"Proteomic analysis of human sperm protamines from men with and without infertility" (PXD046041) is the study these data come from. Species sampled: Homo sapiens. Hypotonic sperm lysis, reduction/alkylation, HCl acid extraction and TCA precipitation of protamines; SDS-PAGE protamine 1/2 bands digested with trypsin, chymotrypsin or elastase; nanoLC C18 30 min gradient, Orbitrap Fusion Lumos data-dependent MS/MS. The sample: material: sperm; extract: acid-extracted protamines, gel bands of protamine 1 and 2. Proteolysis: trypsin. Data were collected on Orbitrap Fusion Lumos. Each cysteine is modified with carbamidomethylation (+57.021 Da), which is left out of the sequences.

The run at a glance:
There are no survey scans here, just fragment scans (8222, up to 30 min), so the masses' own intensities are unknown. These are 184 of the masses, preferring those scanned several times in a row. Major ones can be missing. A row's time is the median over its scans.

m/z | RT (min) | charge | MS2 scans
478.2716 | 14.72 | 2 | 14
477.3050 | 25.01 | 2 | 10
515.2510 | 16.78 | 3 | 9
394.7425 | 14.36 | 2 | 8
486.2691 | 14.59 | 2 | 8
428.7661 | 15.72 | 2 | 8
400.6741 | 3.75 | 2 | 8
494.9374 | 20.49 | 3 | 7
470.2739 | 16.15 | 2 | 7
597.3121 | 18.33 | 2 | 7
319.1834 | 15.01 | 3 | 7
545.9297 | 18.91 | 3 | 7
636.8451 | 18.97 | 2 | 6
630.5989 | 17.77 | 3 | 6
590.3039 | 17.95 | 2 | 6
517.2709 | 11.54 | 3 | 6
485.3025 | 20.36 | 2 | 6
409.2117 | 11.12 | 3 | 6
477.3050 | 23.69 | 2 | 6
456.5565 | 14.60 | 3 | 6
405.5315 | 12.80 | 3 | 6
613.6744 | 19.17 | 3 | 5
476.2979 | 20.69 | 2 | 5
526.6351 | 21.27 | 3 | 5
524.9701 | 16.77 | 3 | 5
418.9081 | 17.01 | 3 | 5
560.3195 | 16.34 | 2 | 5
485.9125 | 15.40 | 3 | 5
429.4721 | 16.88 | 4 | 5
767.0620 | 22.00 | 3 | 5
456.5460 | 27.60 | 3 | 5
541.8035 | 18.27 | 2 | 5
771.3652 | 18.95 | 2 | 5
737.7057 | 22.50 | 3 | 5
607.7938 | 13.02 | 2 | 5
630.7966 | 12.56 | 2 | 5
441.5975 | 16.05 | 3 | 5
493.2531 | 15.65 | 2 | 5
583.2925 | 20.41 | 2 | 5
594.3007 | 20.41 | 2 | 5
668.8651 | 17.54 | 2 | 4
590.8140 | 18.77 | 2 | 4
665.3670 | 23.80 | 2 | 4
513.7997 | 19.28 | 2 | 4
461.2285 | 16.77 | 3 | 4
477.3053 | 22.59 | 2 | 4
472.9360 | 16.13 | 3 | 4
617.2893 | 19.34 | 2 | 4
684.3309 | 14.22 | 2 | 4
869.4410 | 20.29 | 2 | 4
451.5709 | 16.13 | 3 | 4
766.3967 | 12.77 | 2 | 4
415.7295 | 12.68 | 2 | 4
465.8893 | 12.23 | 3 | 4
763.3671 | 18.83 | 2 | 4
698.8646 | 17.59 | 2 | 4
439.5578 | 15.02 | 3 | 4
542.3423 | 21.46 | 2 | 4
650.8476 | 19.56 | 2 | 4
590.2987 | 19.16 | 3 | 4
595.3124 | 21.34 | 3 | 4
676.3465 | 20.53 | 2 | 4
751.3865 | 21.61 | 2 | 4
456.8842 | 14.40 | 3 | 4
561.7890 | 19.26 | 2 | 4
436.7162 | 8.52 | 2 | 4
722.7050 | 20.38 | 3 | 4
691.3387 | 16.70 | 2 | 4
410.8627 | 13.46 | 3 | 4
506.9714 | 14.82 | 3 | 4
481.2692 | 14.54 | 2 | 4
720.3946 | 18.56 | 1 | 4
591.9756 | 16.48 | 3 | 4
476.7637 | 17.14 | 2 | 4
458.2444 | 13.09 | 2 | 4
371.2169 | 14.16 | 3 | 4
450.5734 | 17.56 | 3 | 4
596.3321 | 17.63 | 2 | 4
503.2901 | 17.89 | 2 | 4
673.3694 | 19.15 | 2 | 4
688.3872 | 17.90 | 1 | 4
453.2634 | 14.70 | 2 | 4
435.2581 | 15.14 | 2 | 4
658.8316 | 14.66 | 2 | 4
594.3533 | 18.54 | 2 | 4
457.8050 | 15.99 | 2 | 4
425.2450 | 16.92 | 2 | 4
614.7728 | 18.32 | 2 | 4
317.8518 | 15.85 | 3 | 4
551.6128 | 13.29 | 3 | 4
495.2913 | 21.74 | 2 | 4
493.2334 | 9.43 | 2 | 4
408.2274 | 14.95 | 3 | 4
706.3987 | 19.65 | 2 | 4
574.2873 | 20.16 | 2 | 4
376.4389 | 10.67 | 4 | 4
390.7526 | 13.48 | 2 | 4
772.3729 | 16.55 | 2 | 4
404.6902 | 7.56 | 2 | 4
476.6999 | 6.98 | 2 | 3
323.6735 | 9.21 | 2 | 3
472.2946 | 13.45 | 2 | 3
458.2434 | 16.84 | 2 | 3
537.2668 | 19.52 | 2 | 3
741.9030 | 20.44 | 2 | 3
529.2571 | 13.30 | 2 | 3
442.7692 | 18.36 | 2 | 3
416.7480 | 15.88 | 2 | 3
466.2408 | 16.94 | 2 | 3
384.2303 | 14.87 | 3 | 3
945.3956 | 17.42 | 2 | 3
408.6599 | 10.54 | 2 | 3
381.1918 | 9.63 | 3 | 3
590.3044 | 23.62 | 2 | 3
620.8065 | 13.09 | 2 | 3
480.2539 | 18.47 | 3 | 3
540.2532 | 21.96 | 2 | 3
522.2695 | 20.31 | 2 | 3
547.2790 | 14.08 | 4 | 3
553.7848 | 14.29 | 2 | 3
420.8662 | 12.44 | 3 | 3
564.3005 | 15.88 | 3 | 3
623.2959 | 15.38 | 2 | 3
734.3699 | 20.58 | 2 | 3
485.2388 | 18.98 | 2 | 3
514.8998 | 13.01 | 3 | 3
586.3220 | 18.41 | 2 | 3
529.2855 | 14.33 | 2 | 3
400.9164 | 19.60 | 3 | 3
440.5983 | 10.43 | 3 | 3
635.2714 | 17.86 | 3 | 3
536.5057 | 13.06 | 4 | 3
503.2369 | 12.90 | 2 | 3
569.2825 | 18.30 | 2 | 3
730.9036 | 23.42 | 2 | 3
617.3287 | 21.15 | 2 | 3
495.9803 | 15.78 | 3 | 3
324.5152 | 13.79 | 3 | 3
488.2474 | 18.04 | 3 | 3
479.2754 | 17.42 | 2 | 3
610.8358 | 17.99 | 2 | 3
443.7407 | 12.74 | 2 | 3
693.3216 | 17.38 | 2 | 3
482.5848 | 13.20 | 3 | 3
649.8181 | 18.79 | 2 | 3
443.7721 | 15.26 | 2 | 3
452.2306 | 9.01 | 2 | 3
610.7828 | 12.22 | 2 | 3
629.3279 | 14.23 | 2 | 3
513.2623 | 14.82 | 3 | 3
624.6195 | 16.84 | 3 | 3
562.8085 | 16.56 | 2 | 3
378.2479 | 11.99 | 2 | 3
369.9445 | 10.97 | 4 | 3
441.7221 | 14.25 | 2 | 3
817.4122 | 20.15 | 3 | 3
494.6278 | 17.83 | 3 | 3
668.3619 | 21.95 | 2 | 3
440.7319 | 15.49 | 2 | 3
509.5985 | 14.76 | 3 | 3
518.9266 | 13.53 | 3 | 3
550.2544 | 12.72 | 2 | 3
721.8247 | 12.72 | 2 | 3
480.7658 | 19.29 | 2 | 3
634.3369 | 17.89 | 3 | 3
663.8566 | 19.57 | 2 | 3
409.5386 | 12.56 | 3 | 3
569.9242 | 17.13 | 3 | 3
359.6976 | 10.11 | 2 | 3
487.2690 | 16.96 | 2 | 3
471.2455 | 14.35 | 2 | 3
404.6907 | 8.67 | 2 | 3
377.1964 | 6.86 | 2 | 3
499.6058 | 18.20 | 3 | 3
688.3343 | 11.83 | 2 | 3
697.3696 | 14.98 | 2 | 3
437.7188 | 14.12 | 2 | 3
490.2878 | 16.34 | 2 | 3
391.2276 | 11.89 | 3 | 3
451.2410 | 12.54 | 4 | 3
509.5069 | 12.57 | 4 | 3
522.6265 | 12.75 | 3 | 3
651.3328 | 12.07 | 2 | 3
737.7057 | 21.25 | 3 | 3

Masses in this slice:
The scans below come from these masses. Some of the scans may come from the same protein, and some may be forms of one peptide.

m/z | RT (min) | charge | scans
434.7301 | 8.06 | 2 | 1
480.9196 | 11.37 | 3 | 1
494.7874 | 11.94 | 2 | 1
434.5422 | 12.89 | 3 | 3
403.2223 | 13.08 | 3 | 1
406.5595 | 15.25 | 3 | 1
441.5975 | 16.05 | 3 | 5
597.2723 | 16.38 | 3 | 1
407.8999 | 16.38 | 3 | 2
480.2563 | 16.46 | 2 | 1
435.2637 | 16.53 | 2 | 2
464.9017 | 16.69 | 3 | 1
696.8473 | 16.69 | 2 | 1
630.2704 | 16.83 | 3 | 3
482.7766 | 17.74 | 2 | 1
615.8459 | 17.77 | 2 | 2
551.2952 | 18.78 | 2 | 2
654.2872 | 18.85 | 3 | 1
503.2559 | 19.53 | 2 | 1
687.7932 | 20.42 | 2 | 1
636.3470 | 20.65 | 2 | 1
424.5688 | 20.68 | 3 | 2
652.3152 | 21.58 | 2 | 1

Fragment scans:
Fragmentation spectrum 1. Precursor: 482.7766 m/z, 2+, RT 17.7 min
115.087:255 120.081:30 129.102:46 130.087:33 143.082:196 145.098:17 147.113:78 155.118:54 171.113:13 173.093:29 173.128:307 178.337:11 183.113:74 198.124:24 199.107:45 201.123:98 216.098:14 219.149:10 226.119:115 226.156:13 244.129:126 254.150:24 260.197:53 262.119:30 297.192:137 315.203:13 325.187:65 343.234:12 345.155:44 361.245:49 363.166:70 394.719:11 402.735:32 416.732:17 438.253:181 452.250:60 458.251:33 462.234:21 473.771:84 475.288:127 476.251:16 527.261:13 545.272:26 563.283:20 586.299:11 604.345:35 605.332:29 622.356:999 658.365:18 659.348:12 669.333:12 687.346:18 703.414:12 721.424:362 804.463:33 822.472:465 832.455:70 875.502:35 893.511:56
Assignments:
* 115.087 = a2
* 120.081 = imm. F
* 129.102 = y1-H2O
* 130.087 = y1-NH3
* 143.082 = b2
* 145.098 = int. AT-CO
* 147.113 = y1
* 173.093 = int. AT
* 173.128 = int. TV-CO
* 183.113 = int. TV-H2O
* 201.123 = int. TV
* 216.098 = int. NT
* 226.119 = b3-H2O
* 244.129 = b3
* 260.197 = y2
* 262.119 = int. FN
* 325.187 = b4-H2O
* 343.234 = y3-H2O
* 345.155 = int. FNT-H2O
* 361.245 = y3
* 363.166 = int. FNT
* 402.735 = y7-H2O++
* 438.253 = y8-H2O++
* 462.234 = int. TVFN
* 473.771 = prec-H2O++
* 475.288 = y4
* 476.251 = int. FNTL
* 586.299 = b6-H2O
* 604.345 = y5-H2O
* 605.332 = y5-NH3
* 622.356 = y5
* 687.346 = b7-H2O
* 703.414 = y6-H2O
* 721.424 = y6
* 804.463 = y7-H2O
* 822.472 = y7
* 875.502 = y8-H2O
* 893.511 = y8
Possible peptides:
- AATVFNTLK (confidence 0.99)
Source protein: Sperm equatorial segment protein 1 (SPESP1, Q6UW49)

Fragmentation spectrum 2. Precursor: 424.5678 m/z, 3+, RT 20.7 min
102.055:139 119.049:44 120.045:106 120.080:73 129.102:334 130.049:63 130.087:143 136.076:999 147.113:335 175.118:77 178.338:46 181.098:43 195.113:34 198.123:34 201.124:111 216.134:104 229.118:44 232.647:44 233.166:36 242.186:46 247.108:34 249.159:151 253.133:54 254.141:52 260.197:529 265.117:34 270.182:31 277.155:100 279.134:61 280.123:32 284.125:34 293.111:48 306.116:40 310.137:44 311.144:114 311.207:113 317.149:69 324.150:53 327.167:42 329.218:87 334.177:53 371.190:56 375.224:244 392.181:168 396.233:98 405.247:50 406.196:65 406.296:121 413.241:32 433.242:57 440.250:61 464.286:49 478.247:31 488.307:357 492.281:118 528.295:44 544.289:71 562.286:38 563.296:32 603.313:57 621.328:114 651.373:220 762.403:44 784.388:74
Assignments:
* 102.055 = imm. E
* 129.102 = y1-H2O
* 130.087 = y1-NH3
* 136.076 = imm. Y
* 147.113 = y1
* 198.123 = b2-H2O
* 201.124 = int. LD-CO
* 216.134 = b2
* 229.118 = int. LD
* 242.186 = y2-H2O
* 249.159 = int. LY-CO
* 260.197 = y2
* 265.117 = int. YE-CO
* 277.155 = int. LY
* 293.111 = int. YE
* 311.207 = b3-H2O
* 329.218 = b3
* 375.224 = y3
* 392.181 = int. YLD
* 405.247 = int. KLY
* 406.196 = int. LYE
* 464.286 = a4
* 488.307 = y4
* 492.281 = b4
* 563.296 = b9++
* 603.313 = b5-H2O
* 621.328 = b5
* 651.373 = y5
* 762.403 = y6-H2O
* 784.388 = b6
Possible peptides:
- SKLYEYLDIK (confidence 0.99)
Source protein: Sperm equatorial segment protein 1 (SPESP1, Q6UW49)

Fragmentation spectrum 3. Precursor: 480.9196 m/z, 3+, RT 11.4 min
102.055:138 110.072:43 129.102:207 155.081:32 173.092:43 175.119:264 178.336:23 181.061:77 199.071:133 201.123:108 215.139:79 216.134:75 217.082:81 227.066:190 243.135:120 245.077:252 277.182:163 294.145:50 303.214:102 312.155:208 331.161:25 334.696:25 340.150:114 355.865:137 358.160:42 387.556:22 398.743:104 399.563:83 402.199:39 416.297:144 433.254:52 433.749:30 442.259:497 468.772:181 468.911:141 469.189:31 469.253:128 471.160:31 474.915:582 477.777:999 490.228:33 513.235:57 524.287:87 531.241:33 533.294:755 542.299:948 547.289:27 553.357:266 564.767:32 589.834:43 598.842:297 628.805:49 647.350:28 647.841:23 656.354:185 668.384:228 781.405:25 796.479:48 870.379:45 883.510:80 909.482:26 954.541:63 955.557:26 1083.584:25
Assignments:
* 102.055 = a1
* 110.072 = imm. H
* 175.119 = y1
* 215.139 = int. IE-CO
* 216.134 = int. SK
* 217.082 = a2
* 227.066 = b2-H2O
* 243.135 = int. IE
* 245.077 = b2
* 277.182 = y4++
* 303.214 = y2
* 331.161 = int. SKD
* 334.696 = y5++
* 340.150 = b3-H2O
* 358.160 = b3
* 398.743 = y6++
* 399.563 = y10+++
* 402.199 = int. ASKD
* 416.297 = y3
* 433.254 = y7-H2O++
* 433.749 = y7-NH3++
* 442.259 = y7++
* 468.772 = y8-H2O++
* 469.189 = b4-H2O
* 474.915 = prec-H2O+++
* 477.777 = y8++
* 513.235 = b9++
* 533.294 = y9-H2O++
* 542.299 = y9++
* 553.357 = y4
* 589.834 = y10-H2O++
* 598.842 = y10++
* 647.350 = y11-H2O++
* 647.841 = y11-NH3++
* 656.354 = y11++
* 668.384 = y5
* 796.479 = y6
* 870.379 = b8-H2O
* 883.510 = y7
* 954.541 = y8
* 1083.584 = y9
Possible peptides:
- EDIEASKDHLKR (confidence 0.99)
Source protein: Sperm equatorial segment protein 1 (SPESP1, Q6UW49)

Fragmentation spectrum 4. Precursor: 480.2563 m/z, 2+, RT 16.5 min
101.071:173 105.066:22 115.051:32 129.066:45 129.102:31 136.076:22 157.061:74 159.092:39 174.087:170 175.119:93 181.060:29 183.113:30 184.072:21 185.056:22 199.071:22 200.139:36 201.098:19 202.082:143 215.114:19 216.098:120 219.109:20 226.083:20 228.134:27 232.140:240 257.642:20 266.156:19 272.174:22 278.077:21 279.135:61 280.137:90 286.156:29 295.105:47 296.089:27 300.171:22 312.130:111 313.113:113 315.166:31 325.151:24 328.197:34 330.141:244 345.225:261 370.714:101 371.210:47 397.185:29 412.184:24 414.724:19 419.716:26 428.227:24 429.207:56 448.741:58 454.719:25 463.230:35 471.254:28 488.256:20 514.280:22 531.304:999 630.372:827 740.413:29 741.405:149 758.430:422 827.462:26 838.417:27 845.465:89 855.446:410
Assignments:
* 101.071 = imm. Q
* 159.092 = imm. W
* 174.087 = a2
* 175.119 = y1
* 184.072 = b2-H2O
* 185.056 = b2-NH3
* 200.139 = int. QV-CO
* 202.082 = b2
* 215.114 = y2-NH3
* 216.098 = int. SQ
* 228.134 = int. QV
* 232.140 = y2
* 257.642 = y4-NH3++
* 266.156 = y4++
* 272.174 = int. WL-CO
* 286.156 = int. VW
* 300.171 = int. WL
* 312.130 = b3-H2O
* 313.113 = b3-NH3
* 315.166 = int. SQV
* 328.197 = y3-NH3
* 330.141 = b3
* 345.225 = y3
* 371.210 = y6-NH3++
* 412.184 = b4-NH3
* 414.724 = y7-NH3++
* 429.207 = b4
* 471.254 = prec-H2O++
* 514.280 = y4-NH3
* 531.304 = y4
* 630.372 = y5
* 741.405 = y6-NH3
* 758.430 = y6
* 845.465 = y7
Possible peptides:
- NSQVWLGR (confidence 0.99)
Source protein: Kallikrein-2 (KLK2, P20151)

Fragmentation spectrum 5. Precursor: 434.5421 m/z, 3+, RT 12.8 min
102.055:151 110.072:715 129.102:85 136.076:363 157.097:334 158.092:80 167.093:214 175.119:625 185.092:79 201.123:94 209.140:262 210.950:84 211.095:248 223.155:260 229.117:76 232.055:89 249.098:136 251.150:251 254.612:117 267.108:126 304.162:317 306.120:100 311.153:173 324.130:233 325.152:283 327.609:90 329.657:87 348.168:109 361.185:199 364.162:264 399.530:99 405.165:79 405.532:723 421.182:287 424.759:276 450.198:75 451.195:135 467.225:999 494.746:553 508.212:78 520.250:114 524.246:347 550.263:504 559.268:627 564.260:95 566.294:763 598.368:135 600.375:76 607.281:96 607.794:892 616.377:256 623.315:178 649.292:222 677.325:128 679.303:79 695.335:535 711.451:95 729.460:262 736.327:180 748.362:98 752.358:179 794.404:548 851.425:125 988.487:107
Assignments:
* 102.055 = imm. E
* 110.072 = imm. H
* 158.092 = y1-NH3
* 175.119 = y1
* 223.155 = a2
* 251.150 = b2
* 348.168 = b3-H2O
* 361.185 = y3
* 467.225 = b4
* 564.260 = b10++
Possible peptides:
- HLDTFPTEADR (confidence 0.90)
Source protein: Cilia- and flagella-associated protein 77 (CFAP77, Q6ZQR2)

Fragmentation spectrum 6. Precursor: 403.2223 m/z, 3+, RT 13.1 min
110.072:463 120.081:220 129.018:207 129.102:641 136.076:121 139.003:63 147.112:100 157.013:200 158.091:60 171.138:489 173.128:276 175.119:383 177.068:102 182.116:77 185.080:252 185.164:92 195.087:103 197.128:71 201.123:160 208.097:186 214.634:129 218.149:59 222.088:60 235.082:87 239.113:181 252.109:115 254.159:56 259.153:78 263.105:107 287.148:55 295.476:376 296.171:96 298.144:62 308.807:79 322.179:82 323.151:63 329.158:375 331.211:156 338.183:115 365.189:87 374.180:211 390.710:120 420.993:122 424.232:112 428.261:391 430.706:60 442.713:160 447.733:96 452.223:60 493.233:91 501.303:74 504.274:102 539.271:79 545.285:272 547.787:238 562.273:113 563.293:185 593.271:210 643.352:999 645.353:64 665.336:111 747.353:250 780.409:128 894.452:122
Assignments:
* 110.072 = imm. H
* 158.091 = y1-NH3
* 173.128 = a2
* 175.119 = y1
* 201.123 = b2
* 322.179 = y6++
* 331.211 = y3
* 390.710 = y7++
* 447.733 = y8++
* 452.223 = int. SINH
* 504.274 = y9++
* 539.271 = y10-NH3++
* 547.787 = y10++
* 643.352 = y6
* 780.409 = y7
* 894.452 = y8
Possible peptides:
- LSINHPSQGVR (confidence 0.99)
Source protein: Spermatogenesis-associated protein 19, mitochondrial (SPATA19, Q7Z5L4)

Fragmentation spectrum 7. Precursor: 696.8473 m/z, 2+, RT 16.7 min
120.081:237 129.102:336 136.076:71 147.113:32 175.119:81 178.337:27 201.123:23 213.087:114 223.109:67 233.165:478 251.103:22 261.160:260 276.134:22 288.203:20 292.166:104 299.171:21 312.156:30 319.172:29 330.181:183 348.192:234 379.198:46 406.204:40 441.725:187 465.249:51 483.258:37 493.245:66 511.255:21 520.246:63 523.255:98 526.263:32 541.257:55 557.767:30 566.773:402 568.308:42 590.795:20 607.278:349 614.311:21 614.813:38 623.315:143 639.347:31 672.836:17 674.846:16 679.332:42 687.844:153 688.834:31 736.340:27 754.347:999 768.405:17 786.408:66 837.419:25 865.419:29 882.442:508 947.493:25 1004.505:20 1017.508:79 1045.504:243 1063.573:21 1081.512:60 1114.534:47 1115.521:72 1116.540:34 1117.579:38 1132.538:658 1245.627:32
Assignments:
* 120.081 = imm. F
* 136.076 = imm. Y
* 175.119 = y1
* 201.123 = int. LS
* 223.109 = int. SY-CO
* 233.165 = a2
* 251.103 = int. SY
* 261.160 = b2
* 292.166 = int. YK
* 319.172 = y3
* 330.181 = b3-H2O
* 348.192 = b3
* 379.198 = int. SYK
* 406.204 = y4
* 441.725 = y8++
* 483.258 = a4
* 493.245 = b4-H2O
* 511.255 = b4
* 520.246 = y5
* 523.255 = y9++
* 526.263 = int. SYKF
* 557.767 = b10-NH3++
* 566.773 = y10++
* 607.278 = y6
* 614.311 = y11-H2O++
* 623.315 = y11++
* 639.347 = b5
* 687.844 = prec-H2O++
* 736.340 = y7-H2O
* 754.347 = y7
* 768.405 = b6-H2O
* 865.419 = y8-NH3
* 882.442 = y8
* 1045.504 = y9
* 1115.521 = y10-NH3
* 1132.538 = y10
* 1245.627 = y11
Possible peptides:
- FLSYKFSNSGSR (confidence 0.99)
Source protein: Phospholipase A2, membrane associated (PLA2G2A, P14555)

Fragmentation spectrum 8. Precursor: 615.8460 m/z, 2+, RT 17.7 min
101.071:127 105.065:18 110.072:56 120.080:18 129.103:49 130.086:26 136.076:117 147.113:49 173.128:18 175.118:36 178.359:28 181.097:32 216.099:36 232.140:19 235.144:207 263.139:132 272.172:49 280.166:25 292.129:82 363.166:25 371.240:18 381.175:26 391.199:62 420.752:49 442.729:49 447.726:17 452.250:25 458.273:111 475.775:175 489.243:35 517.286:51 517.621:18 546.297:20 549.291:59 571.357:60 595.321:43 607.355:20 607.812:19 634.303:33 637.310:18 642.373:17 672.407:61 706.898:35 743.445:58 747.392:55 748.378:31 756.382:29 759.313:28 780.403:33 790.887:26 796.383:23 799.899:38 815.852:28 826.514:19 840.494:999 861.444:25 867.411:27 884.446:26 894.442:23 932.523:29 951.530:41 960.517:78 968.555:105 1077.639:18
Assignments:
* 101.071 = imm. Q
* 136.076 = imm. Y
* 175.118 = y1
* 235.144 = a2
* 263.139 = b2
* 272.172 = y2
* 292.129 = int. YQ
* 371.240 = y3
* 391.199 = b3
* 420.752 = y8++
* 458.273 = y4
* 475.775 = y9-H2O++
* 571.357 = y5
* 672.407 = y6
* 743.445 = y7
* 840.494 = y8
* 951.530 = y9-NH3
* 968.555 = y9
Possible peptides:
- VYQPATISVPR (confidence 0.99)
Source protein: Dynein axonemal heavy chain 3 (DNAH3, Q8TD57)

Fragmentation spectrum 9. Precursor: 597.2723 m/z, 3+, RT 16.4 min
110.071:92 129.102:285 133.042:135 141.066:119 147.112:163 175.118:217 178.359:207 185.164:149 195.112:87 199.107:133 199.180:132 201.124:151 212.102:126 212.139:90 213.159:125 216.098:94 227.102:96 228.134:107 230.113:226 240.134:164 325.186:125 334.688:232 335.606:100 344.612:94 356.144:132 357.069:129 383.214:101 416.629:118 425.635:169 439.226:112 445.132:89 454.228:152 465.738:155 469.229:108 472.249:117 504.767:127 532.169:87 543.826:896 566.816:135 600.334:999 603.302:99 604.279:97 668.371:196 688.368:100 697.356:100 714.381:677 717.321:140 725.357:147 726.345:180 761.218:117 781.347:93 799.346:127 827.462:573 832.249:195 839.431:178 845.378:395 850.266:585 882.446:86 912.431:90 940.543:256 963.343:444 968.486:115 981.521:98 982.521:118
Assignments:
* 110.071 = imm. H
* 129.102 = y1-H2O
* 133.042 = a1
* 147.112 = y1
* 325.186 = int. LNP
* 416.629 = b7-H2O++
* 425.635 = b7++
* 439.226 = int. LNPN
* 445.132 = b3
* 454.228 = int. PNLE
* 532.169 = b4
* 600.334 = y5
* 697.356 = y6-NH3
* 714.381 = y6
* 761.218 = b6-H2O
* 827.462 = y7
* 832.249 = b7-H2O
* 850.266 = b7
* 940.543 = y8
* 963.343 = b8
Possible peptides:
- CHM[Oxidation]SCSALLNPNLEK (confidence 0.99)
Source protein: Lysozyme-like protein 4 (LYZL4, Q96KX0)

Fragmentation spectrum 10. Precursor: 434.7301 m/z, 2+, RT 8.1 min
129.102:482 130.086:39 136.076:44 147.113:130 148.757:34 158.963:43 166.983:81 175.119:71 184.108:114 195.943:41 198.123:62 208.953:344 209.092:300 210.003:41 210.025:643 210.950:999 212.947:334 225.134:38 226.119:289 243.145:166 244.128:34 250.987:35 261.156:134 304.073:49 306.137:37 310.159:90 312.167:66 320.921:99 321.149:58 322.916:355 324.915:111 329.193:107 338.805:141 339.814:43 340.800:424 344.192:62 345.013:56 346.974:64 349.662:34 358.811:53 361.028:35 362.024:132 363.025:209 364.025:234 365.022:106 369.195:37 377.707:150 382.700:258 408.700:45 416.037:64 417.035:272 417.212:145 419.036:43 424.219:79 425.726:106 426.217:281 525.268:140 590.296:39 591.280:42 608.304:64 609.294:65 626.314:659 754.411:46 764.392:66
Assignments:
* 129.102 = y1-H2O
* 130.086 = y1-NH3
* 136.076 = imm. Y
* 147.113 = y1
* 225.134 = b2-H2O
* 226.119 = b2-NH3
* 243.145 = b2
* 244.128 = y2-NH3
* 261.156 = y2
* 344.192 = b3
* 369.195 = y6-NH3++
* 377.707 = y6++
* 424.219 = y3
* 425.726 = prec-H2O++
* 426.217 = prec-NH3++
* 525.268 = y4
* 590.296 = b5-H2O
* 591.280 = b5-NH3
* 608.304 = b5
* 626.314 = y5
* 754.411 = y6
Possible peptides:
- NKTTYNK (confidence 0.99)
Source protein: Phospholipase A2, membrane associated (PLA2G2A, P14555)

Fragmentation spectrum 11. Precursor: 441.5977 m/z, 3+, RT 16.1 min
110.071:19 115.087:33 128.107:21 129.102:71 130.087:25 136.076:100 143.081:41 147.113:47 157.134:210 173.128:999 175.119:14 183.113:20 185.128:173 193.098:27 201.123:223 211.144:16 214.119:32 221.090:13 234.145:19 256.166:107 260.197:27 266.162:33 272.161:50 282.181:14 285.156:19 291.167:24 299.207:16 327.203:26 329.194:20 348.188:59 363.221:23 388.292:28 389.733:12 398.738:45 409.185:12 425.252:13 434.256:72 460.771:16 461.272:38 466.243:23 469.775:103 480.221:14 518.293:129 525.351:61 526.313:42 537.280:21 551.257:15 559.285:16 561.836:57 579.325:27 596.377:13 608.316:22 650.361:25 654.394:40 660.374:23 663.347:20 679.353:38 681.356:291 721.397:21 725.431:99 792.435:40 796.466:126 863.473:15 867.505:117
Assignments:
* 110.071 = imm. H
* 115.087 = int. AA-CO
* 129.102 = y1-H2O
* 130.087 = y1-NH3
* 143.081 = int. AA
* 147.113 = y1
* 157.134 = int. LA-CO
* 173.128 = a2
* 183.113 = b2-H2O
* 185.128 = int. LA
* 201.123 = b2
* 214.119 = int. AAA
* 256.166 = int. ALA
* 260.197 = y2
* 266.162 = int. HK
* 272.161 = b3
* 285.156 = int. AAAA
* 327.203 = int. ALAA
* 363.221 = y6++
* 388.292 = y3
* 389.733 = y7-H2O++
* 398.738 = y7++
* 409.185 = int. AAEH
* 425.252 = y8-H2O++
* 434.256 = y8++
* 460.771 = y9-H2O++
* 466.243 = int. AEHK
* 469.775 = y9++
* 525.351 = y4
* 526.313 = y10++
* 561.836 = y11++
* 654.394 = y5
* 725.431 = y6
* 796.466 = y7
* 867.505 = y8
Possible peptides:
- SLALAAAAEHKLK (confidence 0.99)
Source protein: Sperm equatorial segment protein 1 (SPESP1, Q6UW49)

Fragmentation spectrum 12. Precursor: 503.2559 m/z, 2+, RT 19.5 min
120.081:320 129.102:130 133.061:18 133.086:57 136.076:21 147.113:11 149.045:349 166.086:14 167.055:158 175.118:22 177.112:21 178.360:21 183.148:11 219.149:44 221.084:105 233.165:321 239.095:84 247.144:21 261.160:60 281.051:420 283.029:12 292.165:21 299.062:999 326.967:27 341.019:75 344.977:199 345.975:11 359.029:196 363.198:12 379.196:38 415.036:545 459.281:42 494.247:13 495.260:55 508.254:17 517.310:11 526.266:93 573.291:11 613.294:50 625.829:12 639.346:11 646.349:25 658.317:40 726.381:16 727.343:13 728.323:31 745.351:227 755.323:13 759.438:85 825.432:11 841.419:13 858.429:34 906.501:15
Compared with scan 7, the neutral mass is about 387.18 Da lighter. The peaks in common include that scan's b2 and b5. Moved by the same mass: that scan's y5 to 133.061 (y1 here), y8 to 495.260 (y4 here), y9 to 658.317 (y5 here), y10 to 745.351 (y6 here), y11 to 858.429 (y7 here).
Assignments:
* 120.081 = imm. F
* 133.061 = y1
* 136.076 = imm. Y
* 233.165 = a2
* 261.160 = b2
* 379.196 = int. SYK
* 494.247 = prec-H2O++
* 495.260 = y4
* 526.266 = int. SYKF
* 639.346 = b5
* 658.317 = y5
* 727.343 = y6-H2O
* 728.323 = y6-NH3
* 745.351 = y6
* 841.419 = y7-NH3
* 858.429 = y7
Possible peptides:
- FLSYKFSN (confidence 0.95)
Source protein: Phospholipase A2, membrane associated (PLA2G2A, P14555)

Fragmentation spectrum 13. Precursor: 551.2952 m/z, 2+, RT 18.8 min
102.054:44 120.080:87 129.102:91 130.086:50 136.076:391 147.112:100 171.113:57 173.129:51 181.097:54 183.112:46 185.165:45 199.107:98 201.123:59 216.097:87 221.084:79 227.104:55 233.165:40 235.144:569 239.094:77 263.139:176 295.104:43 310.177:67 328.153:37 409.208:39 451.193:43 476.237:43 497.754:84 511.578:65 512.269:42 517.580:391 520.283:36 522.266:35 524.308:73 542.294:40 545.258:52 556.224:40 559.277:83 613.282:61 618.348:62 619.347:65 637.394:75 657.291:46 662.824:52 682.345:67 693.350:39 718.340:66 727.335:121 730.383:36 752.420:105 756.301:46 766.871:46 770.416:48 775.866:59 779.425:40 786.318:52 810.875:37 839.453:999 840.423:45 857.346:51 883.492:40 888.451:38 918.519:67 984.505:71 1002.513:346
Assignments:
* 129.102 = y1-H2O
* 130.086 = y1-NH3
* 136.076 = imm. Y
* 147.112 = y1
* 235.144 = a2
* 263.139 = b2
* 310.177 = y2
* 524.308 = y4
* 542.294 = prec-H2O++
* 637.394 = y5
* 752.420 = y6
* 839.453 = y7
* 984.505 = y8-H2O
* 1002.513 = y8
Possible peptides:
- VYSDITLYK (confidence 0.99)
Source protein: Protein CFAP144P1 (CFAP144P1, Q6ZVS7)

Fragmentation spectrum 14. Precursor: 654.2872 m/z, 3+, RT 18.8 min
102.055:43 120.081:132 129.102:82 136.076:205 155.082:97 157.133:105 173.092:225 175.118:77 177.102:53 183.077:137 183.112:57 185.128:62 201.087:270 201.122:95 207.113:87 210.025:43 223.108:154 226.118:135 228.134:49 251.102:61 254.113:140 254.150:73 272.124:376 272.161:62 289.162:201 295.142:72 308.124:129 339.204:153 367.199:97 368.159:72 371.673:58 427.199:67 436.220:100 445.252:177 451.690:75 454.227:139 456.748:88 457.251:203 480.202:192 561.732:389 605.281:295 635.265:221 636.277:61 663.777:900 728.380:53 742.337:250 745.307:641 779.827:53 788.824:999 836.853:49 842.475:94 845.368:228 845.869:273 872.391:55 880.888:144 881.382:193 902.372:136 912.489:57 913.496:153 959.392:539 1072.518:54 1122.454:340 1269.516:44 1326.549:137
Assignments:
* 102.055 = a1
* 120.081 = imm. F
* 136.076 = imm. Y
* 157.133 = int. AL-CO
* 173.092 = a2
* 175.118 = y1
* 183.077 = b2-H2O
* 183.112 = int. LS-H2O
* 185.128 = int. AL
* 201.087 = b2
* 201.122 = int. LS
* 223.108 = int. SY-CO
* 251.102 = int. SY
* 254.113 = b3-H2O
* 254.150 = int. ALS-H2O
* 272.124 = b3
* 272.161 = int. ALS
* 289.162 = y3
* 308.124 = int. SYG
* 367.199 = b4-H2O
* 368.159 = int. YGF
* 371.673 = y7++
* 445.252 = y5
* 451.690 = y8++
* 454.227 = b5-H2O
* 480.202 = y9++
* 561.732 = y10++
* 605.281 = y6
* 635.265 = y11++
* 663.777 = y12++
* 742.337 = y7
* 745.307 = y13++
* 779.827 = y14-H2O++
* 788.824 = y14++
* 836.853 = b15++
* 845.368 = y15++
* 845.869 = y15++ iso1
* 880.888 = y16++
* 881.382 = y16++ iso1
* 902.372 = y8
* 959.392 = y9
* 1122.454 = y10
* 1269.516 = y11
* 1326.549 = y12
Possible peptides:
- EAALSYGFYGCHCGVGGR (confidence 0.99)
Source protein: Phospholipase A2, membrane associated (PLA2G2A, P14555)

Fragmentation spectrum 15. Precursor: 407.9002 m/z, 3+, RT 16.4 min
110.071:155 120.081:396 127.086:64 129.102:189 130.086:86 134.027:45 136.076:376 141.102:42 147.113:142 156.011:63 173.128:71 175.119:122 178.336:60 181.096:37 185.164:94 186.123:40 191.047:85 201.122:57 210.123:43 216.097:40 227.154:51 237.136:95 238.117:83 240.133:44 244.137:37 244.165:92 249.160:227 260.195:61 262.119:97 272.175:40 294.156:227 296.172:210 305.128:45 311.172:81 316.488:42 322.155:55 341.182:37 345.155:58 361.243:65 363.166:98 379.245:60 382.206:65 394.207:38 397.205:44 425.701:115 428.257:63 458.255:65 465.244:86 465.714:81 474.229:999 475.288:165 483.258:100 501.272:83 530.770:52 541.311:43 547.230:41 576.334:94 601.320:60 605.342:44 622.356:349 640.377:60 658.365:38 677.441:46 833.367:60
Compared with scan 1, this peptide measures about 257.14 Da heavier. Recurring here: scan 1's y1, y2, y3, y4 and y5. Shifted by that mass: that scan's b3 to 501.272 (b5 here).
Assignments:
* 120.081 = imm. F
* 129.102 = y1-H2O
* 130.086 = y1-NH3
* 147.113 = y1
* 240.133 = b2-H2O
* 260.195 = y2
* 311.172 = b3-H2O
* 345.155 = int. FNT-H2O
* 361.243 = y3
* 363.166 = int. FNT
* 382.206 = b4-H2O
* 458.255 = y4-NH3
* 475.288 = y4
* 483.258 = b5-H2O
* 501.272 = b5
* 622.356 = y5
Possible peptides:
- EKAATVFNTLK (confidence 0.99)
Source protein: Sperm equatorial segment protein 1 (SPESP1, Q6UW49)

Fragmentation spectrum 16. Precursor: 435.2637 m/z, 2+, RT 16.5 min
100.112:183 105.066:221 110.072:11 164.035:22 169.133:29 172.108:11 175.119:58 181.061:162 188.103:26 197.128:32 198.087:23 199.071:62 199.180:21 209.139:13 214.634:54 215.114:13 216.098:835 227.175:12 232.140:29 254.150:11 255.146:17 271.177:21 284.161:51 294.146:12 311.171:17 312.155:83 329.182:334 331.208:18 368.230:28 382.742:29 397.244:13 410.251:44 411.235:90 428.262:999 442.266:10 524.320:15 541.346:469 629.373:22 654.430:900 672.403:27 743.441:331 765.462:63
Assignments:
* 169.133 = int. PV-CO
* 175.119 = y1
* 188.103 = a2
* 197.128 = int. PV
* 198.087 = b2-H2O
* 199.071 = b2-NH3
* 199.180 = int. LL-CO
* 214.634 = y4++
* 215.114 = y2-NH3
* 216.098 = b2
* 227.175 = int. LL
* 232.140 = y2
* 254.150 = int. PVG
* 271.177 = y5++
* 311.171 = b3-H2O
* 312.155 = b3-NH3
* 329.182 = b3
* 331.208 = y3
* 410.251 = y4-H2O
* 411.235 = y4-NH3
* 428.262 = y4
* 442.266 = b4
* 524.320 = y5-NH3
* 541.346 = y5
* 654.430 = y6
* 765.462 = y7-NH3
Possible peptides:
- SQLLPVGR (confidence 0.99)
Source protein: Sperm equatorial segment protein 1 (SPESP1, Q6UW49)

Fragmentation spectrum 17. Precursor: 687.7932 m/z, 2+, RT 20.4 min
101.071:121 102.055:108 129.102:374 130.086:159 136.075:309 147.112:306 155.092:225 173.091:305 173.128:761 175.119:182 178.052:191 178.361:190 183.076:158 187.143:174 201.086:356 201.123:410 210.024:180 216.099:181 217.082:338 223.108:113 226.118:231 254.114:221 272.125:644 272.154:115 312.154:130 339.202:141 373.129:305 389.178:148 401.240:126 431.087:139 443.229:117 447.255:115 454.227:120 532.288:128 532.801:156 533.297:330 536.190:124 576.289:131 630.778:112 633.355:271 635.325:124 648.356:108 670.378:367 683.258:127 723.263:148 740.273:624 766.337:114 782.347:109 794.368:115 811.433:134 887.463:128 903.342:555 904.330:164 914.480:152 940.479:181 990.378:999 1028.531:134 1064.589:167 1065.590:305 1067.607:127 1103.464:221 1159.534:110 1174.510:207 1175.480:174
Compared with scan 14, this peptide measures about 586.27 Da lighter. Recurring here: scan 14's b2 and b3. Shifted by that mass: scan 14's y9 to 373.129 (y3 here), y10 to 536.190 (y4 here), y11 to 683.258 (y5 here), y12 to 740.273 (y6 here).
Assignments:
* 102.055 = a1
* 136.075 = imm. Y
* 173.091 = a2
* 183.076 = b2-H2O
* 201.086 = b2
* 254.114 = b3-H2O
* 272.125 = b3
* 373.129 = y3
* 454.227 = b5-H2O
* 536.190 = y4
* 683.258 = y5
* 740.273 = y6
* 903.342 = y7
* 990.378 = y8
* 1103.464 = y9
* 1174.510 = y10
Possible peptides:
- EAALSYGFYGCH (confidence 0.99)
Source protein: Phospholipase A2, membrane associated (PLA2G2A, P14555)

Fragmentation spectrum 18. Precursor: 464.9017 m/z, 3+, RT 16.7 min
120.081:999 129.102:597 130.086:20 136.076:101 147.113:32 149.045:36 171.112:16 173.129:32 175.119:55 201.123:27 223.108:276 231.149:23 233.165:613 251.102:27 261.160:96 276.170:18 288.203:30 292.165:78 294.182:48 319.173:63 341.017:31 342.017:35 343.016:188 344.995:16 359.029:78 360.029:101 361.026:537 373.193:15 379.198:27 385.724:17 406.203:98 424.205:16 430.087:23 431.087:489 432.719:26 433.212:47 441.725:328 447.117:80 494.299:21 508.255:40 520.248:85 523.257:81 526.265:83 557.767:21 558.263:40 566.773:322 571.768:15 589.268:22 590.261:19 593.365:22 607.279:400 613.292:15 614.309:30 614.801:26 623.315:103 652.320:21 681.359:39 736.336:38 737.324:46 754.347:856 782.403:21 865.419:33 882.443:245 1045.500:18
Same neutral mass as scan 7, at another charge and at about the same time. Shared peaks include scan 7's y6, y7, y8, y8++, y9, y9++, y10++ and y11++.
Assignments:
* 120.081 = imm. F
* 136.076 = imm. Y
* 173.129 = int. LS-CO
* 175.119 = y1
* 201.123 = int. LS
* 223.108 = int. SY-CO
* 233.165 = a2
* 251.102 = int. SY
* 261.160 = b2
* 276.170 = int. KF
* 292.165 = int. YK
* 319.173 = y3
* 379.198 = int. SYK
* 406.203 = y4
* 432.719 = y8-H2O++
* 433.212 = y8-NH3++
* 441.725 = y8++
* 520.248 = y5
* 523.257 = y9++
* 526.265 = int. SYKF
* 557.767 = b10-NH3++
* 558.263 = y10-NH3++
* 566.773 = y10++
* 589.268 = y6-H2O
* 607.279 = y6
* 614.309 = y11-H2O++
* 614.801 = y11-NH3++
* 623.315 = y11++
* 736.336 = y7-H2O
* 737.324 = y7-NH3
* 754.347 = y7
* 865.419 = y8-NH3
* 882.443 = y8
* 1045.500 = y9
Possible peptides:
- FLSYKFSNSGSR (confidence 0.99)
Source protein: Phospholipase A2, membrane associated (PLA2G2A, P14555)

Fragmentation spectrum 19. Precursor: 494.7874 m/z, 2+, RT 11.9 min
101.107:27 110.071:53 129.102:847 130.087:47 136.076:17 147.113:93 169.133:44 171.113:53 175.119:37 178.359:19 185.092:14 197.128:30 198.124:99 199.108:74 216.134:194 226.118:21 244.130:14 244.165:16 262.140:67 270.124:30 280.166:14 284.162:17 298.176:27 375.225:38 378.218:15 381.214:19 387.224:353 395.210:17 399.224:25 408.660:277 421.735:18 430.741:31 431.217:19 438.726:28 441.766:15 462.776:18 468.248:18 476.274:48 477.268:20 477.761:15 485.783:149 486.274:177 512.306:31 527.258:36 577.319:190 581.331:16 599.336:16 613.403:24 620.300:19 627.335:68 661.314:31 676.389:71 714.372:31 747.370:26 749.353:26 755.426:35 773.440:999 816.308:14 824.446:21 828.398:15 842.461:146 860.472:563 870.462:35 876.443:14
Assignments:
* 101.107 = a1
* 129.102 = y1-H2O
* 130.087 = y1-NH3
* 147.113 = y1
* 169.133 = int. PV-CO
* 185.092 = int. SP
* 197.128 = int. PV
* 198.124 = b2-H2O
* 199.108 = b2-NH3
* 216.134 = b2
* 244.130 = y2-H2O
* 262.140 = y2
* 280.166 = int. PVT-H2O
* 284.162 = int. SPV
* 298.176 = int. PVT
* 375.225 = y3
* 378.218 = y7-H2O++
* 387.224 = y7++
* 399.224 = int. PVTT
* 421.735 = b8++
* 430.741 = y8++
* 431.217 = int. TTLD
* 476.274 = y4
* 485.783 = prec-H2O++
* 486.274 = prec-NH3++
* 512.306 = int. PVTTL
* 577.319 = y5
* 627.335 = int. PVTTLD
* 676.389 = y6
* 755.426 = y7-H2O
* 773.440 = y7
* 824.446 = b8-H2O
* 842.461 = b8
* 860.472 = y8
Possible peptides:
- KSPVTTLDK (confidence 0.99)
Source protein: Sperm equatorial segment protein 1 (SPESP1, Q6UW49)

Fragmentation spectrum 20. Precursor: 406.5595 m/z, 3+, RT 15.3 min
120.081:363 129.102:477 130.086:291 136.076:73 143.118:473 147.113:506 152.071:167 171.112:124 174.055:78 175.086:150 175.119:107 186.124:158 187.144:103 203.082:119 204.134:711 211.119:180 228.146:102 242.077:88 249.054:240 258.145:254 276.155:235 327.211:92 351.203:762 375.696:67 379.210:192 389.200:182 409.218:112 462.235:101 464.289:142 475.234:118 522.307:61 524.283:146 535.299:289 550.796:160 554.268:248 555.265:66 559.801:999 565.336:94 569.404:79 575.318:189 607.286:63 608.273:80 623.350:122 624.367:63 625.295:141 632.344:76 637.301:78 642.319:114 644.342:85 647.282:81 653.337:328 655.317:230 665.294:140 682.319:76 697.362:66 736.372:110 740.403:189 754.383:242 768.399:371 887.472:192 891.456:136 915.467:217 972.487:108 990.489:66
Assignments:
* 120.081 = imm. F
* 129.102 = y1-H2O
* 130.086 = y1-NH3
* 147.113 = y1
* 204.134 = y3++
* 464.289 = y4
* 565.336 = y5
* 653.337 = b5
* 736.372 = b6-H2O
* 754.383 = b6
Possible peptides:
- TTRFFTGFLK (confidence 0.50)
Source protein: Beta-1,3-galactosyltransferase 5 (B3GALT5, Q9Y2C3), if the peptide is right

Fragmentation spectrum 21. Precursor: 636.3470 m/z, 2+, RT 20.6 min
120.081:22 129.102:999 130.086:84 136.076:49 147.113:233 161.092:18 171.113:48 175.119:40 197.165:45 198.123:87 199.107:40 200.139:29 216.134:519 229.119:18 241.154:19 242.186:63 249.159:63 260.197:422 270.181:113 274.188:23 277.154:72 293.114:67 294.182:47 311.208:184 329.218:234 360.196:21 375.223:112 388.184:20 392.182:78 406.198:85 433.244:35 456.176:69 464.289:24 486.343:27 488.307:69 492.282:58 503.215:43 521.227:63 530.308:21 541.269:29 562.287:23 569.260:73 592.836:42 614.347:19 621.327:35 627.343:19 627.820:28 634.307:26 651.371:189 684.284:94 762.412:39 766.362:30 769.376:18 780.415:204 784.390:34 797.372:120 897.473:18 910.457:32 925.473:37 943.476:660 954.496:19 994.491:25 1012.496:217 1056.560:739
Same neutral mass as scan 2, in a different charge state and at about the same time. Recurring here: that scan's b4, b5, b6, y1, y2, y3, y4 and y5.
Assignments:
* 129.102 = y1-H2O
* 130.086 = y1-NH3
* 136.076 = imm. Y
* 147.113 = y1
* 198.123 = b2-H2O
* 199.107 = b2-NH3
* 216.134 = b2
* 229.119 = int. LD
* 242.186 = y2-H2O
* 249.159 = int. LY-CO
* 260.197 = y2
* 277.154 = int. LY
* 293.114 = int. YE
* 311.208 = b3-H2O
* 329.218 = b3
* 375.223 = y3
* 388.184 = int. LYE-H2O
* 392.182 = int. YLD
* 406.198 = int. LYE
* 456.176 = int. YEY
* 464.289 = a4
* 488.307 = y4
* 492.282 = b4
* 521.227 = int. EYLD
* 569.260 = int. LYEY
* 592.836 = y9++
* 621.327 = b5
* 627.343 = prec-H2O++
* 651.371 = y5
* 780.415 = y6
* 784.390 = b6
* 897.473 = b7
* 925.473 = y7-H2O
* 943.476 = y7
* 994.491 = b8-H2O
* 1012.496 = b8
* 1056.560 = y8
Possible peptides:
- SKLYEYLDIK (confidence 0.99)
Source protein: Sperm equatorial segment protein 1 (SPESP1, Q6UW49)

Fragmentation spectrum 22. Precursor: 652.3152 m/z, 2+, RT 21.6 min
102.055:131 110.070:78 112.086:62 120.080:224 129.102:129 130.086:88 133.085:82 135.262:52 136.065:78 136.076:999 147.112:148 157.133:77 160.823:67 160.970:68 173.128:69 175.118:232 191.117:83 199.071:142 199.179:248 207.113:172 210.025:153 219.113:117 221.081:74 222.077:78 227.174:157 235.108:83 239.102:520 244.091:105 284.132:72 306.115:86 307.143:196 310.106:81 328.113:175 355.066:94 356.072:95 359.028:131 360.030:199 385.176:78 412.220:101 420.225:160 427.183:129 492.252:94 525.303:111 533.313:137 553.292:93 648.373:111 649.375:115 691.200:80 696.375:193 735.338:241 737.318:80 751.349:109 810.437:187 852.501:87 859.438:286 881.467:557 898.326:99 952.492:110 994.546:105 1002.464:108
Assignments:
* 102.055 = a1
* 129.102 = y1-H2O
* 130.086 = y1-NH3
* 136.076 = imm. Y
* 147.112 = y1
* 199.071 = b2-H2O
* 307.143 = y2
* 328.113 = b3-H2O
* 420.225 = y3
* 427.183 = b4-H2O
* 533.313 = y4
* 696.375 = y5
* 859.438 = y6
Possible peptides:
- ESEVYYILCK (confidence 0.99)
Source protein: Beta-defensin 121 (DEFB121, Q5J5C9)

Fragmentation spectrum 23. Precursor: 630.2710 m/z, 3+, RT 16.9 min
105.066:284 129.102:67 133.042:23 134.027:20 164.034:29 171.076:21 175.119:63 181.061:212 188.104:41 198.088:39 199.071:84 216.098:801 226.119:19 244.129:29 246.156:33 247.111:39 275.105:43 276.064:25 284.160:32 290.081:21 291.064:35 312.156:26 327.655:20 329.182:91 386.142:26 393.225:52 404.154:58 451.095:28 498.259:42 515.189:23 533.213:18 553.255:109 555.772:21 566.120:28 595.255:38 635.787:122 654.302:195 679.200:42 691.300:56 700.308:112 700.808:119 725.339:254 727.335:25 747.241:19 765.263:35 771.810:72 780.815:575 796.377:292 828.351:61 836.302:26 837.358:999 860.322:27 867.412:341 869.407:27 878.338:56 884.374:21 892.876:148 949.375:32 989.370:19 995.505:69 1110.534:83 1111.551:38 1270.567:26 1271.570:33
Assignments: no ion series assigned
Possible peptides: no reliable match

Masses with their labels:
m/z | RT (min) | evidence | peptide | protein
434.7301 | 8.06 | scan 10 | NKTTYNK | PLA2G2A
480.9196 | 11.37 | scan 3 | EDIEASKDHLKR | SPESP1
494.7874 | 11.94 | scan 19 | KSPVTTLDK | SPESP1
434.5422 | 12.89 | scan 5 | HLDTFPTEADR | CFAP77
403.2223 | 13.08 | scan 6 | LSINHPSQGVR | SPATA19
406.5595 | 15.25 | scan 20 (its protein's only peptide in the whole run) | TTRFFTGFLK (only a guess) | B3GALT5, if the peptide is right (rests on one peptide)
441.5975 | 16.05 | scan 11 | SLALAAAAEHKLK | SPESP1
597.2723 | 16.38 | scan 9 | CHM[Oxidation]SCSALLNPNLEK | LYZL4
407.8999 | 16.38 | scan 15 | EKAATVFNTLK | SPESP1
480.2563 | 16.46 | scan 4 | NSQVWLGR | KLK2
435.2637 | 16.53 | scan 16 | SQLLPVGR | SPESP1
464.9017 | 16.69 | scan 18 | FLSYKFSNSGSR | PLA2G2A
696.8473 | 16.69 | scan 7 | FLSYKFSNSGSR | PLA2G2A
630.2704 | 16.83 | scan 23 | no label | -
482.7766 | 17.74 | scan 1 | AATVFNTLK | SPESP1
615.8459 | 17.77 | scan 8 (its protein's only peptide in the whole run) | VYQPATISVPR | DNAH3 (rests on one peptide)
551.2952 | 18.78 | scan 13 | VYSDITLYK | CFAP144P1
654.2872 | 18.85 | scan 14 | EAALSYGFYGCHCGVGGR | PLA2G2A
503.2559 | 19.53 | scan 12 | FLSYKFSN | PLA2G2A
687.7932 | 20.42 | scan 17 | EAALSYGFYGCH | PLA2G2A
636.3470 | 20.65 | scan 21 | SKLYEYLDIK | SPESP1
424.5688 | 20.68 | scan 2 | SKLYEYLDIK | SPESP1
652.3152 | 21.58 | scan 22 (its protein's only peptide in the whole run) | ESEVYYILCK | DEFB121 (rests on one peptide)

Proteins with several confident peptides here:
- Scans 1, 2, 3, 11, 15, 16, 19 and 21: 7 peptides of Sperm equatorial segment protein 1 (SPESP1, Q6UW49). These scans cover residues 178-186, 252-276, 281-288, 308-317 and 325-335 of its 350 residues.
- Scans 7, 10, 12, 14, 17 and 18: 5 peptides of Phospholipase A2, membrane associated (PLA2G2A, P14555). These scans cover residues 36-53, 83-94 and 121-127 of its 144 residues.